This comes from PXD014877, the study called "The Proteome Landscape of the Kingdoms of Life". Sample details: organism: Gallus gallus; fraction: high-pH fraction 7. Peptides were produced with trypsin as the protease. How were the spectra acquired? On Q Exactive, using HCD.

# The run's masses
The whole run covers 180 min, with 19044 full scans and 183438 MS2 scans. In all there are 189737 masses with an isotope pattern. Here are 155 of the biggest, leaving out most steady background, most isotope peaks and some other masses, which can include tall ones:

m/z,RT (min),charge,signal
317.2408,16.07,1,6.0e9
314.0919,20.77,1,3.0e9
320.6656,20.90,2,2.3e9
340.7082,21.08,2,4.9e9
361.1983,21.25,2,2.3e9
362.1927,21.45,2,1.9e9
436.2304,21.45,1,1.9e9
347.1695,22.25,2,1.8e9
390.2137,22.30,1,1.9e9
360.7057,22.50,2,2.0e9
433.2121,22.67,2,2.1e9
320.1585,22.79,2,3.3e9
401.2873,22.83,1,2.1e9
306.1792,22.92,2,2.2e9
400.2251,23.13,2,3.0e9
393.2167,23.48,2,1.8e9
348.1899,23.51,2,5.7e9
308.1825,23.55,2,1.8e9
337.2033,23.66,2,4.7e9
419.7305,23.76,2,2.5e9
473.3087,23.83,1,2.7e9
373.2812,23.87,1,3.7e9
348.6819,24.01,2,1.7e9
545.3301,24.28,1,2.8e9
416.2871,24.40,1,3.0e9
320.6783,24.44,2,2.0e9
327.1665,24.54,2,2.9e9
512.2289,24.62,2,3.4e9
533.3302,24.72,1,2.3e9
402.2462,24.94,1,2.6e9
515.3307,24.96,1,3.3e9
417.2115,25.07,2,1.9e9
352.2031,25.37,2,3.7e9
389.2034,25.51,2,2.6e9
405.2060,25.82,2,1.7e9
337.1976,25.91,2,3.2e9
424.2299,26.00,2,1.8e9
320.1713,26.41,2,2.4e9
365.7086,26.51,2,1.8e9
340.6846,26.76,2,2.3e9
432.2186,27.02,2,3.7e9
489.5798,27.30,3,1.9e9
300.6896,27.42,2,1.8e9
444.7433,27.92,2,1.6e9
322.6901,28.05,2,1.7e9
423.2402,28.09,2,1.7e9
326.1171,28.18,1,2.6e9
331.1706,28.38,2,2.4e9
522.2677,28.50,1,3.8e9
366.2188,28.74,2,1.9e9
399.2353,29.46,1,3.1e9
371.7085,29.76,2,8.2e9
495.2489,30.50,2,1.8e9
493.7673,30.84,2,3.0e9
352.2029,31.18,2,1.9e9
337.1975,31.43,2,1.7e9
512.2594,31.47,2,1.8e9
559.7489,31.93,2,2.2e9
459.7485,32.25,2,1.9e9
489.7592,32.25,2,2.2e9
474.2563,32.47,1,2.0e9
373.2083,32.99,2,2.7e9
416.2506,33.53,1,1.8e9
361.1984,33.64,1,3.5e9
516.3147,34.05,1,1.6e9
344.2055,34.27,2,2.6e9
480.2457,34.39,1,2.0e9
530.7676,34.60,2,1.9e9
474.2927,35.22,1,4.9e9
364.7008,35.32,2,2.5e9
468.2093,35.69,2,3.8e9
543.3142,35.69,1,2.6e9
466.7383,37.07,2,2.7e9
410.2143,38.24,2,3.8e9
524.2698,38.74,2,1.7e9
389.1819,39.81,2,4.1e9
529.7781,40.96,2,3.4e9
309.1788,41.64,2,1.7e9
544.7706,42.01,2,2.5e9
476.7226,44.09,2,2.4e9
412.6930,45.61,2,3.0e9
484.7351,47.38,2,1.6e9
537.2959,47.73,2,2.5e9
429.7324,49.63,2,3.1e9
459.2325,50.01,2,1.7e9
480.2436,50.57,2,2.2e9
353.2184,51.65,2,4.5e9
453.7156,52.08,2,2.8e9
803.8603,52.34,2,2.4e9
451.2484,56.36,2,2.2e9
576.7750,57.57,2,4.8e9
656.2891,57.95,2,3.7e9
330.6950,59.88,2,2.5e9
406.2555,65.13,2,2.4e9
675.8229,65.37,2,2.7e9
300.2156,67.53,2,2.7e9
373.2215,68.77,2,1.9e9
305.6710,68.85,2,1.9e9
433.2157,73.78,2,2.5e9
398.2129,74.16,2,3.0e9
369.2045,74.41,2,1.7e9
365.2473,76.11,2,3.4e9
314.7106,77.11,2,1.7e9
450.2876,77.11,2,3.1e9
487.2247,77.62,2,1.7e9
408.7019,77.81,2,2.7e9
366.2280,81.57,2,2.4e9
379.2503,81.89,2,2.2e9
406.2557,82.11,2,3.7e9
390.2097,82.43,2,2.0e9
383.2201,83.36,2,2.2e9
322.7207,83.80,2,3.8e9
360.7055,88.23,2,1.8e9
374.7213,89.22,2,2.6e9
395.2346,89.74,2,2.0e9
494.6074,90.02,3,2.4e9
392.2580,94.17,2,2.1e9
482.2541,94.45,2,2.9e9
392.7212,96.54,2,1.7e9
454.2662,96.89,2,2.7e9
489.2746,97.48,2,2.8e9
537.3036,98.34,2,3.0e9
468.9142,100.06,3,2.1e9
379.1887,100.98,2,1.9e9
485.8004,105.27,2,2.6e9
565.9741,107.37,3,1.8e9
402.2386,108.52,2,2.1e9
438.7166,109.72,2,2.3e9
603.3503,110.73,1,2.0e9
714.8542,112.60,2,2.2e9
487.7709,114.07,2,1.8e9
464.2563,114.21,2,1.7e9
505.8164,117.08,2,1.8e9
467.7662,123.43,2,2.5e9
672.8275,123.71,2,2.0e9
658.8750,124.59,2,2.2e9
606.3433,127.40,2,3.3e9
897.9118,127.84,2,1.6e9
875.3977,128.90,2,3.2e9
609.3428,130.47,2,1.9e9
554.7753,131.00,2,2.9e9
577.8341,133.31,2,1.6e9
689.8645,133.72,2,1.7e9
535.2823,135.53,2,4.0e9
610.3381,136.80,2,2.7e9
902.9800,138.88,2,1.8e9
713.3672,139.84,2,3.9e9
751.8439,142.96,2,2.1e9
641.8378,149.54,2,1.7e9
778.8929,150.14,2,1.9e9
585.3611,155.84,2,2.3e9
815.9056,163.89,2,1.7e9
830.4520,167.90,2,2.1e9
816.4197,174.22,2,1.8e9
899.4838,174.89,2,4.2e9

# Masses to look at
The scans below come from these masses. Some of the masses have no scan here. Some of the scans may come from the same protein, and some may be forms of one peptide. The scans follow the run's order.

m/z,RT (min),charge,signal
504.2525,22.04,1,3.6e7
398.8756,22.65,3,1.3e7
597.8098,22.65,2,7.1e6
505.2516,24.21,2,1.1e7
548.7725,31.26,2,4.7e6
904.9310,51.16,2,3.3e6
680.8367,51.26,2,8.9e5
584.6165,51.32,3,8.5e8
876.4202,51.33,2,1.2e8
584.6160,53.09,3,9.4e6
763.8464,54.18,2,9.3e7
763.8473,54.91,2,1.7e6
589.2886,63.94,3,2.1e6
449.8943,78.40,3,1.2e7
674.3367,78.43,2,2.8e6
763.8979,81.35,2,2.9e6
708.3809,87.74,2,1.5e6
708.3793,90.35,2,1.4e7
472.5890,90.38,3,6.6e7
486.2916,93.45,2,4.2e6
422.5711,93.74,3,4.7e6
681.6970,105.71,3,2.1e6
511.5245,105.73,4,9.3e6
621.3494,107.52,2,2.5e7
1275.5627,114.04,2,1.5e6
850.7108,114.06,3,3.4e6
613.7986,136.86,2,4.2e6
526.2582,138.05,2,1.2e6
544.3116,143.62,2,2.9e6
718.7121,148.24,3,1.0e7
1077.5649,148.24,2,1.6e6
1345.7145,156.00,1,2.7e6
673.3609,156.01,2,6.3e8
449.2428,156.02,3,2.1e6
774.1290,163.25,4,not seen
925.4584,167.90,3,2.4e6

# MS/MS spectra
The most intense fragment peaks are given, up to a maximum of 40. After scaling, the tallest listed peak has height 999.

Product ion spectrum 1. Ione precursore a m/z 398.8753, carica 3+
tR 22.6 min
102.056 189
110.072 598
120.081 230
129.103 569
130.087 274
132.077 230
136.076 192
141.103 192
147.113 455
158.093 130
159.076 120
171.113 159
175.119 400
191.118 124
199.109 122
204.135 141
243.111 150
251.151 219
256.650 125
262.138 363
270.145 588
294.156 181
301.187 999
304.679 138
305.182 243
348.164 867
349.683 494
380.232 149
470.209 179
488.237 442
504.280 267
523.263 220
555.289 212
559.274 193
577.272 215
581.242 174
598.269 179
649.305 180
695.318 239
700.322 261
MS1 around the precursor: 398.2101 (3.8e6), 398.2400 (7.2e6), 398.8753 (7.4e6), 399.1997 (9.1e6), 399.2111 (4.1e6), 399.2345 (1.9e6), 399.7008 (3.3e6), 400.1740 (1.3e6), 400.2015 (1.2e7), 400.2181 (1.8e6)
Top hit: K(cam)AHEIAPEDK (possible); alternatively KAH(cam)EIAPEDK (unlikely)
Annotation (first sequence):
102.056,imm E
110.072,imm H
129.103,y1-H2O
130.087,y1-NH3
147.113,y1
262.138,y2
488.237,y4
523.263,b4
559.274,y5

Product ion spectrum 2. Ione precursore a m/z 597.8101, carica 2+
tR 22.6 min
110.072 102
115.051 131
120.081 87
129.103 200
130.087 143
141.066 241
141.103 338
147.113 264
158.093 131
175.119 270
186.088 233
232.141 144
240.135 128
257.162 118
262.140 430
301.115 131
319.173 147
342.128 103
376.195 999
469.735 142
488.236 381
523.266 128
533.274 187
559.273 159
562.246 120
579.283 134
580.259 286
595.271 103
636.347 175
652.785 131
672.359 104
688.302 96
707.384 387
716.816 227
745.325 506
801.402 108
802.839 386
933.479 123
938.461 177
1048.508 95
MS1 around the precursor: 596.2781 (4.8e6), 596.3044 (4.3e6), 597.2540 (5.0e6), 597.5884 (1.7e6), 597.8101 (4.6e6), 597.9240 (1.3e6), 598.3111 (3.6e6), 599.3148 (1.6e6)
Top hit: K(cam)AHEIAPEDK (likely)
Annotation:
110.072,imm H
129.103,y1-H2O
130.087,y1-NH3
147.113,y1
240.135,b2-NH3
257.162,b2
262.140,y2
342.128,PED internal
469.735,y8++
488.236,y4
523.266,b4
559.273,y5
636.347,b5
672.359,y6
707.384,b6
801.402,y7
933.479,b8
938.461,y8
1048.508,b9

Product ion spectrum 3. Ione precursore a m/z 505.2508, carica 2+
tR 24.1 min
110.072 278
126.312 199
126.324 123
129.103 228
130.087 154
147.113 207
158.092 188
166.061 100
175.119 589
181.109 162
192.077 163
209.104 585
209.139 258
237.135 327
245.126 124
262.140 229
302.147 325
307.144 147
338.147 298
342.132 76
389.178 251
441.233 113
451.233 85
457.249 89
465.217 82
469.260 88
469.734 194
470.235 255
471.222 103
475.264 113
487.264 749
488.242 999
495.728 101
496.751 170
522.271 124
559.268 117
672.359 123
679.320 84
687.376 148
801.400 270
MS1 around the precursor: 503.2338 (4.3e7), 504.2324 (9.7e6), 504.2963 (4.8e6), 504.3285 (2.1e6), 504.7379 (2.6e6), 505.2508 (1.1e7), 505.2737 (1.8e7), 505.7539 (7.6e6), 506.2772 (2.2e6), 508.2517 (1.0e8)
Top hit: AHEIAPEDK (confident)
Annotation:
110.072,imm H
129.103,y1-H2O
130.087,y1-NH3
147.113,y1
181.109,a2
209.104,b2
262.140,y2
338.147,b3
342.132,PED internal
451.233,b4
469.734,y8++
488.242,y4
522.271,b5
559.268,y5
672.359,y6
801.400,y7

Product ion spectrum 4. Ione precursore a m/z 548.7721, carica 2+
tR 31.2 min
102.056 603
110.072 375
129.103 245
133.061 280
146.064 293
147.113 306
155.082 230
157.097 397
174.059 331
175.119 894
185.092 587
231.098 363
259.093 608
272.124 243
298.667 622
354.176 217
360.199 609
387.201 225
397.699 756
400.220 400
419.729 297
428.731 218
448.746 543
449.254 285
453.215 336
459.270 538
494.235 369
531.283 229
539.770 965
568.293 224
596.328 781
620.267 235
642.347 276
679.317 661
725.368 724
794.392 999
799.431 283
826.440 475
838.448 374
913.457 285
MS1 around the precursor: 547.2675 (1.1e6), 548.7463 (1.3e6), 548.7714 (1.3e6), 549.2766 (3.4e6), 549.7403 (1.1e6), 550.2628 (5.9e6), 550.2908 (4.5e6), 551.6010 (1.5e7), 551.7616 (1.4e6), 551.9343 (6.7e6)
Top hit: EEIEHVANR (confident)
Annotation:
102.056,a1
110.072,imm H
175.119,y1
231.098,a2
259.093,b2
298.667,y5++
360.199,y3
419.729,y7++
459.270,y4
539.770,prec-H2O++
596.328,y5
620.267,b5-H2O
725.368,y6
838.448,y7

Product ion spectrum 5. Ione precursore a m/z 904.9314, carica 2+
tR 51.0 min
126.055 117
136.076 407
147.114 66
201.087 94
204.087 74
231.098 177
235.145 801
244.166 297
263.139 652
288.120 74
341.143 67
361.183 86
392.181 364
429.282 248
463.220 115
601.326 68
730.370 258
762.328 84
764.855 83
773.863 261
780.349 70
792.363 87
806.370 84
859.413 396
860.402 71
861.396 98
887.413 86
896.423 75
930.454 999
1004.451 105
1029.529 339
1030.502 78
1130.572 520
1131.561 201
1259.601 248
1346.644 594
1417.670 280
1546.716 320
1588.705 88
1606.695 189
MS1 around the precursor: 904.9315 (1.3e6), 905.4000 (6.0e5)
Top hit: YVEASETVAEEGDK(cam)PK (probable)
Annotation:
136.076,imm Y
147.114,y1
201.087,EA internal
231.098,ET internal
235.145,a2
244.166,y2
263.139,b2
288.120,EAS internal
392.181,b3
429.282,y3
463.220,b4
601.326,y5
730.370,y6
762.328,b7-H2O
764.855,y14-H2O++
773.863,y14++
780.349,b7
859.413,y7
861.396,b8-H2O
896.423,prec-NH3++
930.454,y8
1029.529,y9
1130.572,y10
1259.601,y11
1346.644,y12
1417.670,y13
1546.716,y14

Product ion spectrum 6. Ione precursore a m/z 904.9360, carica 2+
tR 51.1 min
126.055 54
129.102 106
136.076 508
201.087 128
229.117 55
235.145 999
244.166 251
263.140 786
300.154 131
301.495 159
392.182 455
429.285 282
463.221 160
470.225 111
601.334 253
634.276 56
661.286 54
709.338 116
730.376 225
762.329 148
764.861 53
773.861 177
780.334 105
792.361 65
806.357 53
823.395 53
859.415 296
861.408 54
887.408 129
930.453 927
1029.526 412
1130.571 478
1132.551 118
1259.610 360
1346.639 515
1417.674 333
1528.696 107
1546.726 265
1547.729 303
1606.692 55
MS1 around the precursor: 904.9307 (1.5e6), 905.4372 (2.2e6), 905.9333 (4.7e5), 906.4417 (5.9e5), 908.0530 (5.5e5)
Same precursor as scan 5 and at about the same time. The peaks in common include scan 5's y8, y9, y10, y11, y12, y13, y14 and y14++.
Top hit: YVEASETVAEEGDK(cam)PK (probable)
Annotation:
129.102,y1-H2O
136.076,imm Y
201.087,EA internal
229.117,VE internal
235.145,a2
244.166,y2
263.140,b2
300.154,VEA internal
392.182,b3
429.285,y3
463.221,b4
601.334,y5
661.286,b6-H2O
709.338,y13++
730.376,y6
762.329,b7-H2O
764.861,y14-H2O++
773.861,y14++
780.334,b7
823.395,y15++
859.415,y7
861.408,b8-H2O
930.453,y8
1029.526,y9
1130.571,y10
1259.610,y11
1346.639,y12
1417.674,y13
1528.696,y14-H2O
1546.726,y14
1547.729,y14 isotope

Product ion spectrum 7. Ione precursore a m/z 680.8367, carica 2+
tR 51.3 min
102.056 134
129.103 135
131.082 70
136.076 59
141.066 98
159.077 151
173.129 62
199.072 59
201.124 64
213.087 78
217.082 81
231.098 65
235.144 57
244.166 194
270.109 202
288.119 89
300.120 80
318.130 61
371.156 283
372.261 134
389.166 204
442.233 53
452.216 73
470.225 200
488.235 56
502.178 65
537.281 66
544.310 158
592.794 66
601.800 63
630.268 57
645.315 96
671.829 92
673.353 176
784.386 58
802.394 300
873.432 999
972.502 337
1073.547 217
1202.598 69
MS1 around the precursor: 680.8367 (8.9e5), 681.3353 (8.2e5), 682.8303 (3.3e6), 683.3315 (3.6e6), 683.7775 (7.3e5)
Top hit: ASETVAEEGDKPK (confident)
Annotation:
102.056,imm E
129.103,y1-H2O
131.082,a2
141.066,b2-H2O
159.077,b2
173.129,TV-CO internal
199.072,SE-H2O internal
201.124,TV internal
213.087,ET-H2O internal
217.082,SE internal
231.098,ET internal
244.166,y2
270.109,b3-H2O
288.119,b3
300.120,SET-H2O internal
318.130,SET internal
371.156,b4-H2O
372.261,y3
389.166,b4
470.225,b5-H2O
488.235,b5
537.281,y10++
544.310,y5
592.794,y11-H2O++
601.800,y11++
645.315,y12++
671.829,prec-H2O++
673.353,y6
784.386,y7-H2O
802.394,y7
873.432,y8
972.502,y9
1073.547,y10
1202.598,y11

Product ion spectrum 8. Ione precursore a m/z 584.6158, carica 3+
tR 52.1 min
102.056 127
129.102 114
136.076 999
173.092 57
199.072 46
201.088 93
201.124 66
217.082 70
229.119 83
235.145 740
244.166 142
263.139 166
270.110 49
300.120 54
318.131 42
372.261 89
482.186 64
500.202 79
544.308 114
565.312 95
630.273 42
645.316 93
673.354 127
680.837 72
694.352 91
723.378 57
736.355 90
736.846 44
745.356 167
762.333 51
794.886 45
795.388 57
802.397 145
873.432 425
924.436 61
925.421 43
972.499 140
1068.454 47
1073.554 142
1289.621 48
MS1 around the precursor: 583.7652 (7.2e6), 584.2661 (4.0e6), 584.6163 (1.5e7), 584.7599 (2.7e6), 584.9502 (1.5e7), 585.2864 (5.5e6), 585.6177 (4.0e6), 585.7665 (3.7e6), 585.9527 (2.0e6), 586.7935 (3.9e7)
Against scan 5, this peptide measures about 57.02 Da lighter. Recurring here: scan 5's b2 and y2. Shifted by that mass: scan 5's y3 to 372.261, y5 to 544.308, y6 to 673.354, y7 to 802.397, y8 to 873.432.
Top hit: YVEASETVAEEGDKPK (confident)
Annotation:
102.056,imm E
129.102,y1-H2O
136.076,imm Y
173.092,EA-CO internal
199.072,SE-H2O internal
201.088,EA internal
201.124,TV internal
217.082,SE internal
229.119,VE internal
235.145,a2
244.166,y2
263.139,b2
300.120,SET-H2O internal
318.131,SET internal
372.261,y3
544.308,y5
645.316,y12++
673.354,y6
680.837,y13++
736.355,y14-H2O++
736.846,y14-NH3++
745.356,y14++
762.333,b7-H2O
794.886,y15++
795.388,y15++ isotope
802.397,y7
873.432,y8
972.499,y9
1073.554,y10
1289.621,y12

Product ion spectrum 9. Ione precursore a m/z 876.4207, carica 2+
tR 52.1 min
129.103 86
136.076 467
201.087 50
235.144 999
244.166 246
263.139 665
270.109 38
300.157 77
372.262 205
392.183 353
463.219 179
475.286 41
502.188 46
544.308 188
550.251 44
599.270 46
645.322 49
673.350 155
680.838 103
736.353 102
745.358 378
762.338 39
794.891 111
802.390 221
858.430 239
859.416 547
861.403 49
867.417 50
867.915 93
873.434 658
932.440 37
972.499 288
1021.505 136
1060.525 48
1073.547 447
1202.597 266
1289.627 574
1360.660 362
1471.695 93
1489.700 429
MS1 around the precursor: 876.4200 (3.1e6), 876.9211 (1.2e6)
The same neutral mass as scan 8, in a different charge state and at about the same time. Recurring here: scan 8's y8, y9, y10, y12, y12++, y13++, y14++ and y15++.
Top hit: YVEASETVAEEGDKPK (confident)
Annotation:
129.103,y1-H2O
136.076,imm Y
201.087,EA internal
235.144,a2
244.166,y2
263.139,b2
300.157,VEA internal
372.262,y3
392.183,b3
463.219,b4
544.308,y5
550.251,b5
645.322,y12++
673.350,y6
680.838,y13++
736.353,y14-H2O++
745.358,y14++
762.338,b7-H2O
794.891,y15++
802.390,y7
861.403,b8-H2O
867.417,prec-H2O++
867.915,prec-NH3++
873.434,y8
932.440,b9-H2O
972.499,y9
1073.547,y10
1202.597,y11
1289.627,y12
1360.660,y13
1471.695,y14-H2O
1489.700,y14

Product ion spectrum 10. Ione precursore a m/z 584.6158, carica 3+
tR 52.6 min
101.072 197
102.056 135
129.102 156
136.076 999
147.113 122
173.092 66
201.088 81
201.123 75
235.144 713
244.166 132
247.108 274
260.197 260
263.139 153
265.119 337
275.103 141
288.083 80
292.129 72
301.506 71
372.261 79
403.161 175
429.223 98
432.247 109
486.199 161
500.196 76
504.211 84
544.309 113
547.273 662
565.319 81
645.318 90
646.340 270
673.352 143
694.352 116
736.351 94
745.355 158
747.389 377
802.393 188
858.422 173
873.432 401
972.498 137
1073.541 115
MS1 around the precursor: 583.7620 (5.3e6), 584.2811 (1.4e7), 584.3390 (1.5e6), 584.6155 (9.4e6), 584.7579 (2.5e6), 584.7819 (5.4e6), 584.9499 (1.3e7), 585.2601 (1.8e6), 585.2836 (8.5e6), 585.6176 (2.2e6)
The same precursor as scan 8. Shared peaks include scan 8's y5, y6, y7, y8, y9, y10, y12++ and y14++.
Top hit: YVEASETVAEEGDKPK (confident)
Annotation:
102.056,imm E
129.102,y1-H2O
136.076,imm Y
147.113,y1
173.092,EA-CO internal
201.088,EA internal
201.123,TV internal
235.144,a2
244.166,y2
263.139,b2
372.261,y3
544.309,y5
645.318,y12++
673.352,y6
736.351,y14-H2O++
745.355,y14++
802.393,y7
873.432,y8
972.498,y9
1073.541,y10

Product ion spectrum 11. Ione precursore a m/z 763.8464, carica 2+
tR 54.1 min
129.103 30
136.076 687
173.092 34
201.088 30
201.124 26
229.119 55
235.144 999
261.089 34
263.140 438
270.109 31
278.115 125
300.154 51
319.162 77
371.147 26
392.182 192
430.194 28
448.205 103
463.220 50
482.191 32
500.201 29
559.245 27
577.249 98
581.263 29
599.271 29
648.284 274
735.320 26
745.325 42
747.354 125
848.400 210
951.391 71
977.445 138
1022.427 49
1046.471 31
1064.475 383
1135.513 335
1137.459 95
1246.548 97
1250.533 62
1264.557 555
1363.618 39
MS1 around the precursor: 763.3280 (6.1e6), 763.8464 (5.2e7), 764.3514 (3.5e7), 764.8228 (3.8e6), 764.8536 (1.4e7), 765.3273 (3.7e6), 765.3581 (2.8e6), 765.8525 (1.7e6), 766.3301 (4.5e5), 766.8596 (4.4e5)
Against scan 8, the neutral mass is about 225.15 Da lighter. The peaks in common include that scan's b2. Moved by the same mass: scan 8's y5 to 319.162 (y3 here), y6 to 448.205 (y4 here), y7 to 577.249 (y5 here), y8 to 648.284 (y6 here), y9 to 747.354 (y7 here).
Top hit: YVEASETVAEEGDK (confident)
Annotation:
129.103,y1-H2O
136.076,imm Y
173.092,EA-CO internal
201.088,EA internal
201.124,TV internal
229.119,VE internal
235.144,a2
263.140,b2
300.154,VEA internal
319.162,y3
392.182,b3
430.194,y4-H2O
448.205,y4
463.220,b4
577.249,y5
648.284,y6
747.354,y7
848.400,y8
977.445,y9
1046.471,y10-H2O
1064.475,y10
1135.513,y11
1246.548,y12-H2O
1264.557,y12
1363.618,y13

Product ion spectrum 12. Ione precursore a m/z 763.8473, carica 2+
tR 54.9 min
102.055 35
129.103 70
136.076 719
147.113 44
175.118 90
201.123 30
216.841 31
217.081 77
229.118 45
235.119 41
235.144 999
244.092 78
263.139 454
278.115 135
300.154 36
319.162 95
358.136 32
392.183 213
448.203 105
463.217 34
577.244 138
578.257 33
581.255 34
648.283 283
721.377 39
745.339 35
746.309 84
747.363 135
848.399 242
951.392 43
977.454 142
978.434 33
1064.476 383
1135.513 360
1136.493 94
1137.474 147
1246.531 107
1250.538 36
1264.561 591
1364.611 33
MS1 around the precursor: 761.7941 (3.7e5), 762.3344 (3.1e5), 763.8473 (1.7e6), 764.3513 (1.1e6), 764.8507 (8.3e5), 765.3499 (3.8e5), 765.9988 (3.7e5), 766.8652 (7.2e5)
Same precursor as scan 11. Shared peaks include that scan's y5, y6, y7, y8, y9, y10, y11 and y12.
Top hit: YVEASETVAEEGDK (confident)
Annotation:
102.055,imm E
129.103,y1-H2O
136.076,imm Y
147.113,y1
201.123,TV internal
217.081,SE internal
229.118,VE internal
235.144,a2
263.139,b2
300.154,VEA internal
319.162,y3
392.183,b3
448.203,y4
463.217,b4
577.244,y5
648.283,y6
747.363,y7
848.399,y8
977.454,y9
1064.476,y10
1135.513,y11
1246.531,y12-H2O
1264.561,y12

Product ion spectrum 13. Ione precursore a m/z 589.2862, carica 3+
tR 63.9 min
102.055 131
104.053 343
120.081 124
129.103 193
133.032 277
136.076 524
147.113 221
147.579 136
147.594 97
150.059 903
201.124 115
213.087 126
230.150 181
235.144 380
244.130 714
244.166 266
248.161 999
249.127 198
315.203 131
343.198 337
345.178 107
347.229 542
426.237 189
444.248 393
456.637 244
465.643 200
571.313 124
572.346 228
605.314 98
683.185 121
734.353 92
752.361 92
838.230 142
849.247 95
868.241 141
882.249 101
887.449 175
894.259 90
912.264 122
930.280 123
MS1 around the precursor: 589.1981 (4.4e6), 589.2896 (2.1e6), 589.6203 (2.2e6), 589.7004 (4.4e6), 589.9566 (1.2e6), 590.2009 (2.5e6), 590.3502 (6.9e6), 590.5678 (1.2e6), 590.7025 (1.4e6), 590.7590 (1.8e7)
Top hit: YVEASETVAEE(me)GDKPK (unlikely); alternatively YVEASETVAE(me)EGDKPK (unlikely); alternatively YVEASETVAEEGD(me)KPK (unlikely)
Annotation (first sequence):
102.055,imm E
129.103,y1-H2O
136.076,imm Y
147.113,y1
235.144,a2
244.166,y2
752.361,y14++
887.449,y8

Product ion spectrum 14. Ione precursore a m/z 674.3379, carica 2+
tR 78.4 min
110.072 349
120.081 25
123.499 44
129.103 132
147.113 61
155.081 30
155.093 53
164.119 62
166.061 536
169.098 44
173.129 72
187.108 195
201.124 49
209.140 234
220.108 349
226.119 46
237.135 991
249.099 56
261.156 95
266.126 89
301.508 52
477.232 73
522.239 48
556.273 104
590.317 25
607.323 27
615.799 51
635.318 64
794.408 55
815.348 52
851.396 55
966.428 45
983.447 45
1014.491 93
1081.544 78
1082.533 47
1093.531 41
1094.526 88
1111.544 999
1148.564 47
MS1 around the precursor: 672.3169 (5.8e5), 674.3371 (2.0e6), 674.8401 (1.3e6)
Top hit: VHPGYGFLSENK (confident)
Annotation:
110.072,imm H
120.081,imm F
129.103,y1-H2O
147.113,y1
155.081,PG internal
173.129,LS-CO internal
201.124,LS internal
209.140,a2
237.135,b2
261.156,y2
477.232,y4
522.239,PGYGF internal
556.273,y10++
590.317,y5
615.799,y11-H2O++
635.318,PGYGFL internal
794.408,y7
1014.491,y9
1093.531,y10-H2O
1094.526,y10-NH3
1111.544,y10

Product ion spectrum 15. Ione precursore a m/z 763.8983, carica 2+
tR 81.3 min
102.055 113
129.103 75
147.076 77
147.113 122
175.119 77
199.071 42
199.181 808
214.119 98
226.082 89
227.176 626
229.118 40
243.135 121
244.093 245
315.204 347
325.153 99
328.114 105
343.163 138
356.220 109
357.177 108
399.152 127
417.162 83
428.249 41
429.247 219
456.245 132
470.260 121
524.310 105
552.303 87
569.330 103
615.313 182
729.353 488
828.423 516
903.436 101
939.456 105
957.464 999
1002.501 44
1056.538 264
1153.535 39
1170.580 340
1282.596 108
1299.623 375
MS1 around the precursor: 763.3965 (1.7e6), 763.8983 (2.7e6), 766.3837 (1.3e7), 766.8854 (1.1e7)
Top hit: ILENVEVNGENPAK as its M+1 isotope (confident)
Annotation:
102.055,imm E
129.103,y1-H2O
147.113,y1
199.181,a2
214.119,NV internal
226.082,EN-H2O internal
227.176,b2
229.118,VE internal
243.135,LE internal
244.093,EN internal
315.204,y3
325.153,ENV-H2O internal
343.163,ENV internal
356.220,b3
357.177,LEN internal
429.247,y4
456.245,LENV internal
470.260,b4
552.303,b5-NH3
569.330,b5
615.313,y6
729.353,y7
828.423,y8
939.456,y9-H2O
957.464,y9
1056.538,y10
1153.535,y11-NH3
1170.580,y11
1282.596,y12-NH3
1299.623,y12

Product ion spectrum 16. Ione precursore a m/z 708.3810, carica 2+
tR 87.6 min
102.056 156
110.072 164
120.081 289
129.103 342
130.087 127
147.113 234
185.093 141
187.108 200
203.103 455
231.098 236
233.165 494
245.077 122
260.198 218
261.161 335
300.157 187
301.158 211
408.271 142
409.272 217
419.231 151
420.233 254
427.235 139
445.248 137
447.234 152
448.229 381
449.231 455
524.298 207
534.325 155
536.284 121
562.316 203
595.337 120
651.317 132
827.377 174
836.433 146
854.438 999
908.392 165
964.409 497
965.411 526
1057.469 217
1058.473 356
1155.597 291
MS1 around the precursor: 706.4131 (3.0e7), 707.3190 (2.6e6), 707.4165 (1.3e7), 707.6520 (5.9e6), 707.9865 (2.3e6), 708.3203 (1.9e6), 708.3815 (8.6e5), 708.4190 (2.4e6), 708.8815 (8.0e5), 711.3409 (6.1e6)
Top hit: FITTVPTSHLDGK (possible)
Annotation:
110.072,imm H
120.081,imm F
129.103,y1-H2O
130.087,y1-NH3
147.113,y1
187.108,y2-NH3
233.165,a2
261.161,b2
445.248,b4-H2O
536.284,PTSHL internal
562.316,b5
836.433,y8-H2O
854.438,y8
1155.597,y11

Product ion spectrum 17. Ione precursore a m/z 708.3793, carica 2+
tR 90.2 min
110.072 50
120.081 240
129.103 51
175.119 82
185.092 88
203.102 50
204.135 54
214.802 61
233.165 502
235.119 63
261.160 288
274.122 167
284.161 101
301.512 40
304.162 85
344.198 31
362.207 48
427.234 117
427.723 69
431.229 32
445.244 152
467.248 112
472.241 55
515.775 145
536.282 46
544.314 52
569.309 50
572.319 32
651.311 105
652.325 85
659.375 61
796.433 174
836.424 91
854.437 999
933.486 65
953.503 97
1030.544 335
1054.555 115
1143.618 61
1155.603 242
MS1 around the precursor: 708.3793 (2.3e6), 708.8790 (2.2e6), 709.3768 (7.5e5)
Top hit: FITTVPTSHLDGK (confident)
Annotation:
110.072,imm H
120.081,imm F
129.103,y1-H2O
185.092,TT-H2O internal
203.102,TT internal
204.135,y2
233.165,a2
261.160,b2
344.198,b3-H2O
362.207,b3
427.723,y8++
445.244,b4-H2O
536.282,PTSHL internal
544.314,b5-H2O
569.309,y5
651.311,PTSHLD internal
659.375,b6
836.424,y8-H2O
854.437,y8
953.503,y9
1054.555,y10
1155.603,y11

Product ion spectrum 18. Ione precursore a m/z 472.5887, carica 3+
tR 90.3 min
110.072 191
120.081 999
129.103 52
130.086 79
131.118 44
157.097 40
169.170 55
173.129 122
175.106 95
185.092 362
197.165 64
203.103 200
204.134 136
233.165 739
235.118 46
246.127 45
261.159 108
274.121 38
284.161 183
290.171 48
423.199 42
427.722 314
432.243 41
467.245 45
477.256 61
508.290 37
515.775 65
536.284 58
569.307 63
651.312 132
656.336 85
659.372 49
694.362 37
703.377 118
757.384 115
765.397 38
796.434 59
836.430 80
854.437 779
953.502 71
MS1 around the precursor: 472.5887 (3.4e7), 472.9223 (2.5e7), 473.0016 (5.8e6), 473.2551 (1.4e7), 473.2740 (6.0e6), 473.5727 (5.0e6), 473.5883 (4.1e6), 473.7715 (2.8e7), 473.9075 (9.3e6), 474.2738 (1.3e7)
The same neutral mass as scan 17, in a different charge state and at about the same time. Shared peaks include that scan's b2, b6, y2, y5, y8, y8++ and y9.
Top hit: FITTVPTSHLDGK (confident)
Annotation:
110.072,imm H
120.081,imm F
129.103,y1-H2O
130.086,y1-NH3
175.106,TT-CO internal
185.092,TT-H2O internal
203.103,TT internal
204.134,y2
233.165,a2
261.159,b2
423.199,PTSH internal
427.722,y8++
432.243,y4
477.256,y9++
536.284,PTSHL internal
569.307,y5
651.312,PTSHLD internal
656.336,y6
659.372,b6
757.384,y7
836.430,y8-H2O
854.437,y8
953.502,y9

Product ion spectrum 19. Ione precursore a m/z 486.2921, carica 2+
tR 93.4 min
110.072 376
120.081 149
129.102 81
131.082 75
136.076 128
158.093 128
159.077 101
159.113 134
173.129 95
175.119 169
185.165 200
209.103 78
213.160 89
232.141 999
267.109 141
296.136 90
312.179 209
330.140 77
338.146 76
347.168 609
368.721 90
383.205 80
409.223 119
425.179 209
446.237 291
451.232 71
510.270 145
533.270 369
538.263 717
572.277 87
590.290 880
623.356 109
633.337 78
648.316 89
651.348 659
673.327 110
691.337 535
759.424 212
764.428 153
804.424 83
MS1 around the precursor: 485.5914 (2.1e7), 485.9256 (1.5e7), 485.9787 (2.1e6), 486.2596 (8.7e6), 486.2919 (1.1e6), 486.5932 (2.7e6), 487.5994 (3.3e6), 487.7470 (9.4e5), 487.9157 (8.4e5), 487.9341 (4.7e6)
Top hit: IVAIAEDIK (possible)
Annotation:
129.102,y1-H2O
185.165,a2
213.160,b2
759.424,y7

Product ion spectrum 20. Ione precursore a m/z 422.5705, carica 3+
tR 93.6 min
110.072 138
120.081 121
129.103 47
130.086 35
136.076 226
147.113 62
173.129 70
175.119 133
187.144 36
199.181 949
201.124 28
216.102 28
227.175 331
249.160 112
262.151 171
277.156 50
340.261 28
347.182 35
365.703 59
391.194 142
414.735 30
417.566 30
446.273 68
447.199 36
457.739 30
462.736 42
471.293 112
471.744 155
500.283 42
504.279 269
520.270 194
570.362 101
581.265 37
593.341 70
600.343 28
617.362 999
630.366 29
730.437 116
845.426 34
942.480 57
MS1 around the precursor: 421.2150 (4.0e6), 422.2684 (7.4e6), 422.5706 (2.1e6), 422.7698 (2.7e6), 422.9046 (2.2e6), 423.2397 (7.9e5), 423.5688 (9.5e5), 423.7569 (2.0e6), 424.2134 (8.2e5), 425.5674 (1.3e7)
Top hit: LLPPDHFTVAR (confident)
Annotation:
110.072,imm H
120.081,imm F
173.129,TV-CO internal
175.119,y1
199.181,a2
201.124,TV internal
227.175,b2
347.182,y9+++
365.703,y6++
446.273,y4
447.199,PPDH internal
462.736,y8-H2O++
471.744,y8++
520.270,y9++
593.341,y5
845.426,y7
942.480,y8

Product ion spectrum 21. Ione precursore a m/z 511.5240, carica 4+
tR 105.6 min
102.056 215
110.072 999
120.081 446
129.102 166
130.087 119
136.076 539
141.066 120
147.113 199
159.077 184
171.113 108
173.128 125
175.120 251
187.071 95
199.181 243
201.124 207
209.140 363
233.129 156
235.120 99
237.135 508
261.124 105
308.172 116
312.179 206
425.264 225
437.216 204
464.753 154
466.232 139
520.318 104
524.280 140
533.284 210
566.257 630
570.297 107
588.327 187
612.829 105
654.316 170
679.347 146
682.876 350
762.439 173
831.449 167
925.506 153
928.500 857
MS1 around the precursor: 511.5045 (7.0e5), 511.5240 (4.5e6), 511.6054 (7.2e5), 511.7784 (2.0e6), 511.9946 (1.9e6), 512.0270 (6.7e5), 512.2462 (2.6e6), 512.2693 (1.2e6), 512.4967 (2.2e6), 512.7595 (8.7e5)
Top hit: HVAEEISLVHPGSVYLHR (confident)
Annotation:
102.056,imm E
110.072,imm H
136.076,imm Y
171.113,VA internal
173.128,IS-CO internal
175.120,y1
201.124,IS internal
209.140,a2
235.120,HP internal
237.135,b2
308.172,b3
312.179,y2
425.264,y3
437.216,b4
464.753,y8++
524.280,y9-H2O++
533.284,y9++
566.257,b5
588.327,y4
679.347,b6
682.876,y12++
831.449,y7
928.500,y8

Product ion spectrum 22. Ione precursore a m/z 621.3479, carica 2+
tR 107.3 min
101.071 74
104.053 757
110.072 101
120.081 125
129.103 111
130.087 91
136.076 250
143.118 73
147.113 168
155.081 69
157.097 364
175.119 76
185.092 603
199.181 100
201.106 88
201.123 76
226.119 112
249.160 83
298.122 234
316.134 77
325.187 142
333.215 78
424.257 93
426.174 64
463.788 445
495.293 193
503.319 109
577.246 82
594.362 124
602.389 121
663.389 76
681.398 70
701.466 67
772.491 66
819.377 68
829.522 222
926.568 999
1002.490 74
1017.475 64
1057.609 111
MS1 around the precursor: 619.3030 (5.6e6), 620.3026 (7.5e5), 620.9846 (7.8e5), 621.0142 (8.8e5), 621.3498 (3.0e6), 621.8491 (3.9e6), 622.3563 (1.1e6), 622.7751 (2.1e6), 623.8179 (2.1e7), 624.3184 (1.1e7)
Top hit: SPMPGAVVAVSVK (confident)
Annotation:
104.053,imm M
129.103,y1-H2O
130.087,y1-NH3
147.113,y1
155.081,PG internal
157.097,a2
185.092,b2
226.119,PGA internal
298.122,b3-H2O
316.134,b3
325.187,PGAV internal
333.215,y3
424.257,PGAVV internal
463.788,y10++
495.293,PGAVVA internal
503.319,y5
602.389,y6
772.491,y8
829.522,y9
926.568,y10
1057.609,y11

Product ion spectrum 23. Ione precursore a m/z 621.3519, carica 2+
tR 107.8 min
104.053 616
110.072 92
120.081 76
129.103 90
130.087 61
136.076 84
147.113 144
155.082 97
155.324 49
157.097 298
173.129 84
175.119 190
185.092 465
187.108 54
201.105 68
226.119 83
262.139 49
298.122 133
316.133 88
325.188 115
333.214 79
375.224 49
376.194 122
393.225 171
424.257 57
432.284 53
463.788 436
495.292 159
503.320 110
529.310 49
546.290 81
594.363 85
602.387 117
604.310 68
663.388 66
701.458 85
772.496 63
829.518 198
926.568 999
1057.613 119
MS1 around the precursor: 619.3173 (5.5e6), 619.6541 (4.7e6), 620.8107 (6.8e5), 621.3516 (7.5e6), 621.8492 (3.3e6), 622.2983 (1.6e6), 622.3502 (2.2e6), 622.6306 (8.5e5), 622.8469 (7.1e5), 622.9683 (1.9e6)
Same precursor as scan 22. Shared peaks include that scan's y3, y5, y6, y8, y9, y10, y10++ and y11.
Top hit: SPMPGAVVAVSVK (confident)
Annotation:
104.053,imm M
129.103,y1-H2O
130.087,y1-NH3
147.113,y1
155.082,PG internal
157.097,a2
185.092,b2
187.108,VS internal
226.119,PGA internal
298.122,b3-H2O
316.133,b3
325.188,PGAV internal
333.214,y3
424.257,PGAVV internal
432.284,y4
463.788,y10++
495.292,PGAVVA internal
503.320,y5
529.310,y11++
602.387,y6
701.458,y7
772.496,y8
829.518,y9
926.568,y10
1057.613,y11

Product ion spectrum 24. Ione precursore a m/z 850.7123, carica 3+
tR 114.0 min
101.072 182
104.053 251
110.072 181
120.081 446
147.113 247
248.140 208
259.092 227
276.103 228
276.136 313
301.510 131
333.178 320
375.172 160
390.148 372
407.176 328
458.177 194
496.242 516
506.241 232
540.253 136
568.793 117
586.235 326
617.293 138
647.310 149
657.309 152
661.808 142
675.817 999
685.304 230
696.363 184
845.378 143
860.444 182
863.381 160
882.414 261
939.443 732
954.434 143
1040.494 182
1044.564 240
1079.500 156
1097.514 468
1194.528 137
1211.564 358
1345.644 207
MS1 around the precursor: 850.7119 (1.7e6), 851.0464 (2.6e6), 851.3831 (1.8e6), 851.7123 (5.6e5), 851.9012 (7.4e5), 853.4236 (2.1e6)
Top hit: QFMVQGGDFSNQNGTGGESIYGEK (confident)
Annotation:
101.072,a1
104.053,imm M
120.081,imm F
147.113,y1
248.140,a2
276.136,b2
333.178,y3
390.148,b3-NH3
407.176,b3
496.242,y4
506.241,b4
540.253,y11-H2O++
696.363,y6
863.381,b8
882.414,y8
939.443,y9
1040.494,y10
1079.500,y11-H2O
1097.514,y11
1194.528,y12-NH3
1211.564,y12

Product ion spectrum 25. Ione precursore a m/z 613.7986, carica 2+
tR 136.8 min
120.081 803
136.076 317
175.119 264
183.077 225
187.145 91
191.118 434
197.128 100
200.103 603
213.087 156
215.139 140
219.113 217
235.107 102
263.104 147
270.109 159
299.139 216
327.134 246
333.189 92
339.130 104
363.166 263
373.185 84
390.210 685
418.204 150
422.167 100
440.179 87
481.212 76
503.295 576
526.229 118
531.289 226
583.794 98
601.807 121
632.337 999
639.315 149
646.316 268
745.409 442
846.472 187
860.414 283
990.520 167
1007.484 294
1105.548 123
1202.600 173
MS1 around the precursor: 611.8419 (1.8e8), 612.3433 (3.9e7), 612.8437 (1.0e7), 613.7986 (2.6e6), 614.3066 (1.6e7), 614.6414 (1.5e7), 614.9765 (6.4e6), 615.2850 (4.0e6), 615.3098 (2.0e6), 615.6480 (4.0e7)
Top hit: AFFDVDIGGER as its M+1 isotope (confident)
Annotation:
120.081,imm F
175.119,y1
191.118,a2
219.113,b2
418.204,y4
481.212,b4
531.289,y5
646.316,y6
860.414,y8
1007.484,y9

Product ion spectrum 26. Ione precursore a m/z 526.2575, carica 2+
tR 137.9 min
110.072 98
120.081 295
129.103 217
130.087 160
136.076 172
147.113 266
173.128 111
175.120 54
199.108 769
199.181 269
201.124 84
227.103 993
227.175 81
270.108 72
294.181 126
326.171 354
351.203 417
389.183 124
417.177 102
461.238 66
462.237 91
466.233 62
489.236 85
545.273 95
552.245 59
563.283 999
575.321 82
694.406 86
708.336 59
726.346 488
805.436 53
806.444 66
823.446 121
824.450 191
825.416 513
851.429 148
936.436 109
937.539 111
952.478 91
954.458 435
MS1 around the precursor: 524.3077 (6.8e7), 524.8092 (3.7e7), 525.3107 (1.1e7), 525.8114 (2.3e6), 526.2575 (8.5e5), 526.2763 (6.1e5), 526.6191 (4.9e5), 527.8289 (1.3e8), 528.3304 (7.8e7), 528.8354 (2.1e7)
Top hit: PEVYPDGFK (confident)
Annotation:
120.081,imm F
129.103,y1-H2O
130.087,y1-NH3
136.076,imm Y
147.113,y1
199.108,a2
227.103,b2
270.108,PDG internal
294.181,y2
326.171,b3
351.203,y3
417.177,PDGF internal
461.238,a4
466.233,y4
489.236,b4
545.273,y5-H2O
563.283,y5
708.336,y6-H2O
726.346,y6
825.416,y7
954.458,y8

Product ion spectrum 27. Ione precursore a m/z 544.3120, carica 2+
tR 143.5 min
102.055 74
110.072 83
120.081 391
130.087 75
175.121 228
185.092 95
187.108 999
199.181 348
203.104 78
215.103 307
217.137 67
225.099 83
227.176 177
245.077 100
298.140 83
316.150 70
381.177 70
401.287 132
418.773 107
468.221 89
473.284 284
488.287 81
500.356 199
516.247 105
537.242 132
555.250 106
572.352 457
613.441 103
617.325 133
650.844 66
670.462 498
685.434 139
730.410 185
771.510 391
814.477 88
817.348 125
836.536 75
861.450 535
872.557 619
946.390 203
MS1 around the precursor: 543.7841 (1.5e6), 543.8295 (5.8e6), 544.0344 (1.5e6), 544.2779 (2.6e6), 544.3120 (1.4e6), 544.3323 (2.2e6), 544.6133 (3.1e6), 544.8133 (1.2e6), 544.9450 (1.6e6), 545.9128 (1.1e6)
Top hit: IIMLEALER (confident)
Annotation:
102.055,imm E
175.121,y1
199.181,a2
227.176,b2
488.287,y4
617.325,y5
730.410,y6
861.450,y7

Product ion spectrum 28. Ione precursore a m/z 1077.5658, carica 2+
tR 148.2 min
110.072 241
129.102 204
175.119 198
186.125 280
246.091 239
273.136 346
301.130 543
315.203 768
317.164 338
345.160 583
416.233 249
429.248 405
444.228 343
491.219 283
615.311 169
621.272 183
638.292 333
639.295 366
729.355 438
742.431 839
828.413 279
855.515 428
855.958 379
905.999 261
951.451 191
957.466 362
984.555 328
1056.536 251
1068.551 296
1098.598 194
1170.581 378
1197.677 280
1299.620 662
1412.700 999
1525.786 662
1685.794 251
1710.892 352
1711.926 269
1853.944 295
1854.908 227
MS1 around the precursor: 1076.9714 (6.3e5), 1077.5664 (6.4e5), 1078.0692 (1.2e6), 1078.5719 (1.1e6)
Top hit: GMGVVK(cam)ILENVEVNGENPAK (probable)
Annotation:
129.102,y1-H2O
246.091,b3
315.203,y3
317.164,a4
345.160,b4
416.233,a5
429.248,y4
444.228,b5
615.311,y6
729.355,y7
742.431,b7
828.413,y8
855.515,b8
855.958,y15++
957.466,y9
984.555,b9
1056.536,y10
1068.551,prec-H2O++
1098.598,b10
1170.581,y11
1197.677,b11
1299.620,y12
1412.700,y13
1525.786,y14
1710.892,y15

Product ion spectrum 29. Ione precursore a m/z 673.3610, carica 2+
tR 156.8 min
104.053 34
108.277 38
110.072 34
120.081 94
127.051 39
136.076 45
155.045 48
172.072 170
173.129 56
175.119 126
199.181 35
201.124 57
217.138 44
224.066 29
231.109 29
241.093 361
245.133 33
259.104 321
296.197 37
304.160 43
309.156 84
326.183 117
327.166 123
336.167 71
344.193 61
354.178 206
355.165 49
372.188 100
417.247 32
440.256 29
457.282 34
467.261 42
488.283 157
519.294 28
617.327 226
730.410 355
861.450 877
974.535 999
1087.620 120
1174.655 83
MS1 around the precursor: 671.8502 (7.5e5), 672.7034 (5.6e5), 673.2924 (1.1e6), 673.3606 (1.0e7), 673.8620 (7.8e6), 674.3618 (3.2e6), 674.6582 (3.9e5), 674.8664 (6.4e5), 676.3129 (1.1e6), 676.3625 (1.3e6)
Relative to scan 27, the neutral mass is about 258.10 Da heavier. Shared peaks include that scan's y1, y4, y5, y6 and y7.
Top hit: GNSIIMLEALER (confident)
Annotation:
104.053,imm M
155.045,b2-NH3
172.072,b2
173.129,SI-CO internal
175.119,y1
201.124,SI internal
217.138,IM-CO internal
231.109,a3
241.093,b3-H2O
245.133,IM internal
259.104,b3
304.160,y2
344.193,a4
354.178,b4-H2O
355.165,b4-NH3
372.188,b4
417.247,y3
467.261,b5-H2O
488.283,y4
617.327,y5
730.410,y6
861.450,y7
974.535,y8
1087.620,y9
1174.655,y10

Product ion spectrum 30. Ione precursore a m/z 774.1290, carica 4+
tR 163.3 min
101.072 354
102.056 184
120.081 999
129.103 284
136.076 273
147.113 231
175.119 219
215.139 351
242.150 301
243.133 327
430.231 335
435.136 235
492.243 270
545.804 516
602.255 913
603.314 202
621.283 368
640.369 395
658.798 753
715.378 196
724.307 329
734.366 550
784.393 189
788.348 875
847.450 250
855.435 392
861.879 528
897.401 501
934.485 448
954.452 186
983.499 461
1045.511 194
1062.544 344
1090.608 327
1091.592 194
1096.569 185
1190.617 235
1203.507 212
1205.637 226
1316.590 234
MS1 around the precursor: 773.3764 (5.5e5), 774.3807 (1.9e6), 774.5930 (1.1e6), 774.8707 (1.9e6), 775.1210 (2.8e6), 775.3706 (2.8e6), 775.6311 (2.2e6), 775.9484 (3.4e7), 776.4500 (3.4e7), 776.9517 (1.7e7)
Top hit: LSDWQGAIESC(cam)SEALQIDPANTK(cam)ALYR (unlikely)
Annotation:
101.072,imm Q
102.056,imm E
136.076,imm Y
175.119,y1
545.804,y9++
603.314,y10++
715.378,y12-NH3++
1090.608,y9
1205.637,y10

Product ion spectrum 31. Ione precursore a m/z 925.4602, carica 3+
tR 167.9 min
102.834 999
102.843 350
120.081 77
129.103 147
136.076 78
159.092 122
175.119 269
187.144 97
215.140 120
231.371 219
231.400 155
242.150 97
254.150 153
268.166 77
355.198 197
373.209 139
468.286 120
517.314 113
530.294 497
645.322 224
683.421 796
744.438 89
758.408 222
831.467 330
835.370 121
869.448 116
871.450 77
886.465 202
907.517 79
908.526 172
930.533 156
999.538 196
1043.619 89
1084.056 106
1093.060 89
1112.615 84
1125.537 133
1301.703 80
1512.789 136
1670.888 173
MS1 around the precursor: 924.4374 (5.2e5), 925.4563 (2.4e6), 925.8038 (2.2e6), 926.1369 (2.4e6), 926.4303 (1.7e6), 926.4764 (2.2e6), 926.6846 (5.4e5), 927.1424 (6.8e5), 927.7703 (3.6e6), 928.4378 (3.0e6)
Top hit: LKLSDWQGAIESC(cam)SEALQIDPANTK (probable)
Annotation:
129.103,y1-H2O
159.092,imm W
242.150,GAI internal
530.294,y5
645.322,y6
758.408,y7
869.448,y8-NH3
886.465,y8
999.538,b9
1112.615,b10

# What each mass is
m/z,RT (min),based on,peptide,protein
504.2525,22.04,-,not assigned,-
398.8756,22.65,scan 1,K(cam)AHEIAPEDK (only a guess),"PPID, if the peptide is right"
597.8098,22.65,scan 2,K(cam)AHEIAPEDK (uncertain),"PPID, if the peptide is right"
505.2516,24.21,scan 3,AHEIAPEDK,PPID
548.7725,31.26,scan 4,EEIEHVANR,TXNDC11
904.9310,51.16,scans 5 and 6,YVEASETVAEEGDK(cam)PK,PPID
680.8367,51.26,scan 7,ASETVAEEGDKPK,PPID
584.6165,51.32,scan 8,YVEASETVAEEGDKPK,PPID
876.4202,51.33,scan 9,YVEASETVAEEGDKPK,PPID
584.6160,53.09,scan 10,YVEASETVAEEGDKPK,PPID
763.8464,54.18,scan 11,YVEASETVAEEGDK,PPID
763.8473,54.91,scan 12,YVEASETVAEEGDK,PPID
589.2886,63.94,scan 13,YVEASETVAEE(me)GDKPK (only a guess),"PPID, if the peptide is right"
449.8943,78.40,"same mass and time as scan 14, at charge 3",VHPGYGFLSENK,PCCA
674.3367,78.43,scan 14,VHPGYGFLSENK,PCCA
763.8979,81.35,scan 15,ILENVEVNGENPAK as its M+1 isotope,PPID
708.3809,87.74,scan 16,FITTVPTSHLDGK (only a guess),"PPID, if the peptide is right"
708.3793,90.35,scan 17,FITTVPTSHLDGK,PPID
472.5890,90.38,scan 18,FITTVPTSHLDGK,PPID
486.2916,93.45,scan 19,IVAIAEDIK (uncertain),"PPID, if the peptide is right"
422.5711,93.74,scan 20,LLPPDHFTVAR,TXNDC11
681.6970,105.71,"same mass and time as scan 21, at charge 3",HVAEEISLVHPGSVYLHR,TXNDC11
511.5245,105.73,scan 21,HVAEEISLVHPGSVYLHR,TXNDC11
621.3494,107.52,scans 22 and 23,SPMPGAVVAVSVK,PCCA
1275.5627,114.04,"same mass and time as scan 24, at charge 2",QFMVQGGDFSNQNGTGGESIYGEK,PPID
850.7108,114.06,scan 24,QFMVQGGDFSNQNGTGGESIYGEK,PPID
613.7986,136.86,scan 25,AFFDVDIGGER as its M+1 isotope,PPID
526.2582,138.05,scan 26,PEVYPDGFK,PCCA
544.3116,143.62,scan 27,IIMLEALER,SNRPGP15 (or a close relative)
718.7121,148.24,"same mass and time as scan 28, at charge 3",GMGVVK(cam)ILENVEVNGENPAK,PPID
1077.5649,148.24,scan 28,GMGVVK(cam)ILENVEVNGENPAK,PPID
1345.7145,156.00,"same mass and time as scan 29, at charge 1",GNSIIMLEALER,SNRPGP15 (or a close relative)
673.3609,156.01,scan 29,GNSIIMLEALER,SNRPGP15 (or a close relative)
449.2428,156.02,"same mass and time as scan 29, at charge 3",GNSIIMLEALER,SNRPGP15 (or a close relative)
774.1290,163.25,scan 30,LSDWQGAIESC(cam)SEALQIDPANTK(cam)ALYR (only a guess),"PPID, if the peptide is right"
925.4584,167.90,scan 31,LKLSDWQGAIESC(cam)SEALQIDPANTK,PPID

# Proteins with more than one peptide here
- Scans 3, 5, 6, 7, 8, 9, 10, 11, 12, 15, 17, 18, 24, 25, 28 and 31: 10 peptides of Peptidyl-prolyl cis-trans isomerase D (PPID, E1BXG9). These scans cover residues 18-28, 79-102, 133-145, 155-174, 252-267, 284-308 and 333-341 of its 370 residues. Scans 1, 2, 13, 16, 19 and 30 may belong here too.
- Scans 4, 20 and 21: 3 peptides of Thioredoxin domain containing 11 (TXNDC11, A0A8V0ZFW0). These scans cover residues 111-119, 274-291 and 703-713 of its 947 residues.
- Scans 14, 22, 23 and 26: 3 peptides of Propionyl-CoA carboxylase alpha chain, mitochondrial (PCCA, A0A8V0XS41). These scans cover residues 124-135, 490-498 and 649-661 of its 713 residues.
- Scans 27 and 29: 2 peptides of Putative small nuclear ribonucleoprotein G-like protein 15 (SNRPGP15, A8MWD9, Homo sapiens). These scans cover residues 64-75 of its 76 residues. Each could also come from a close relative.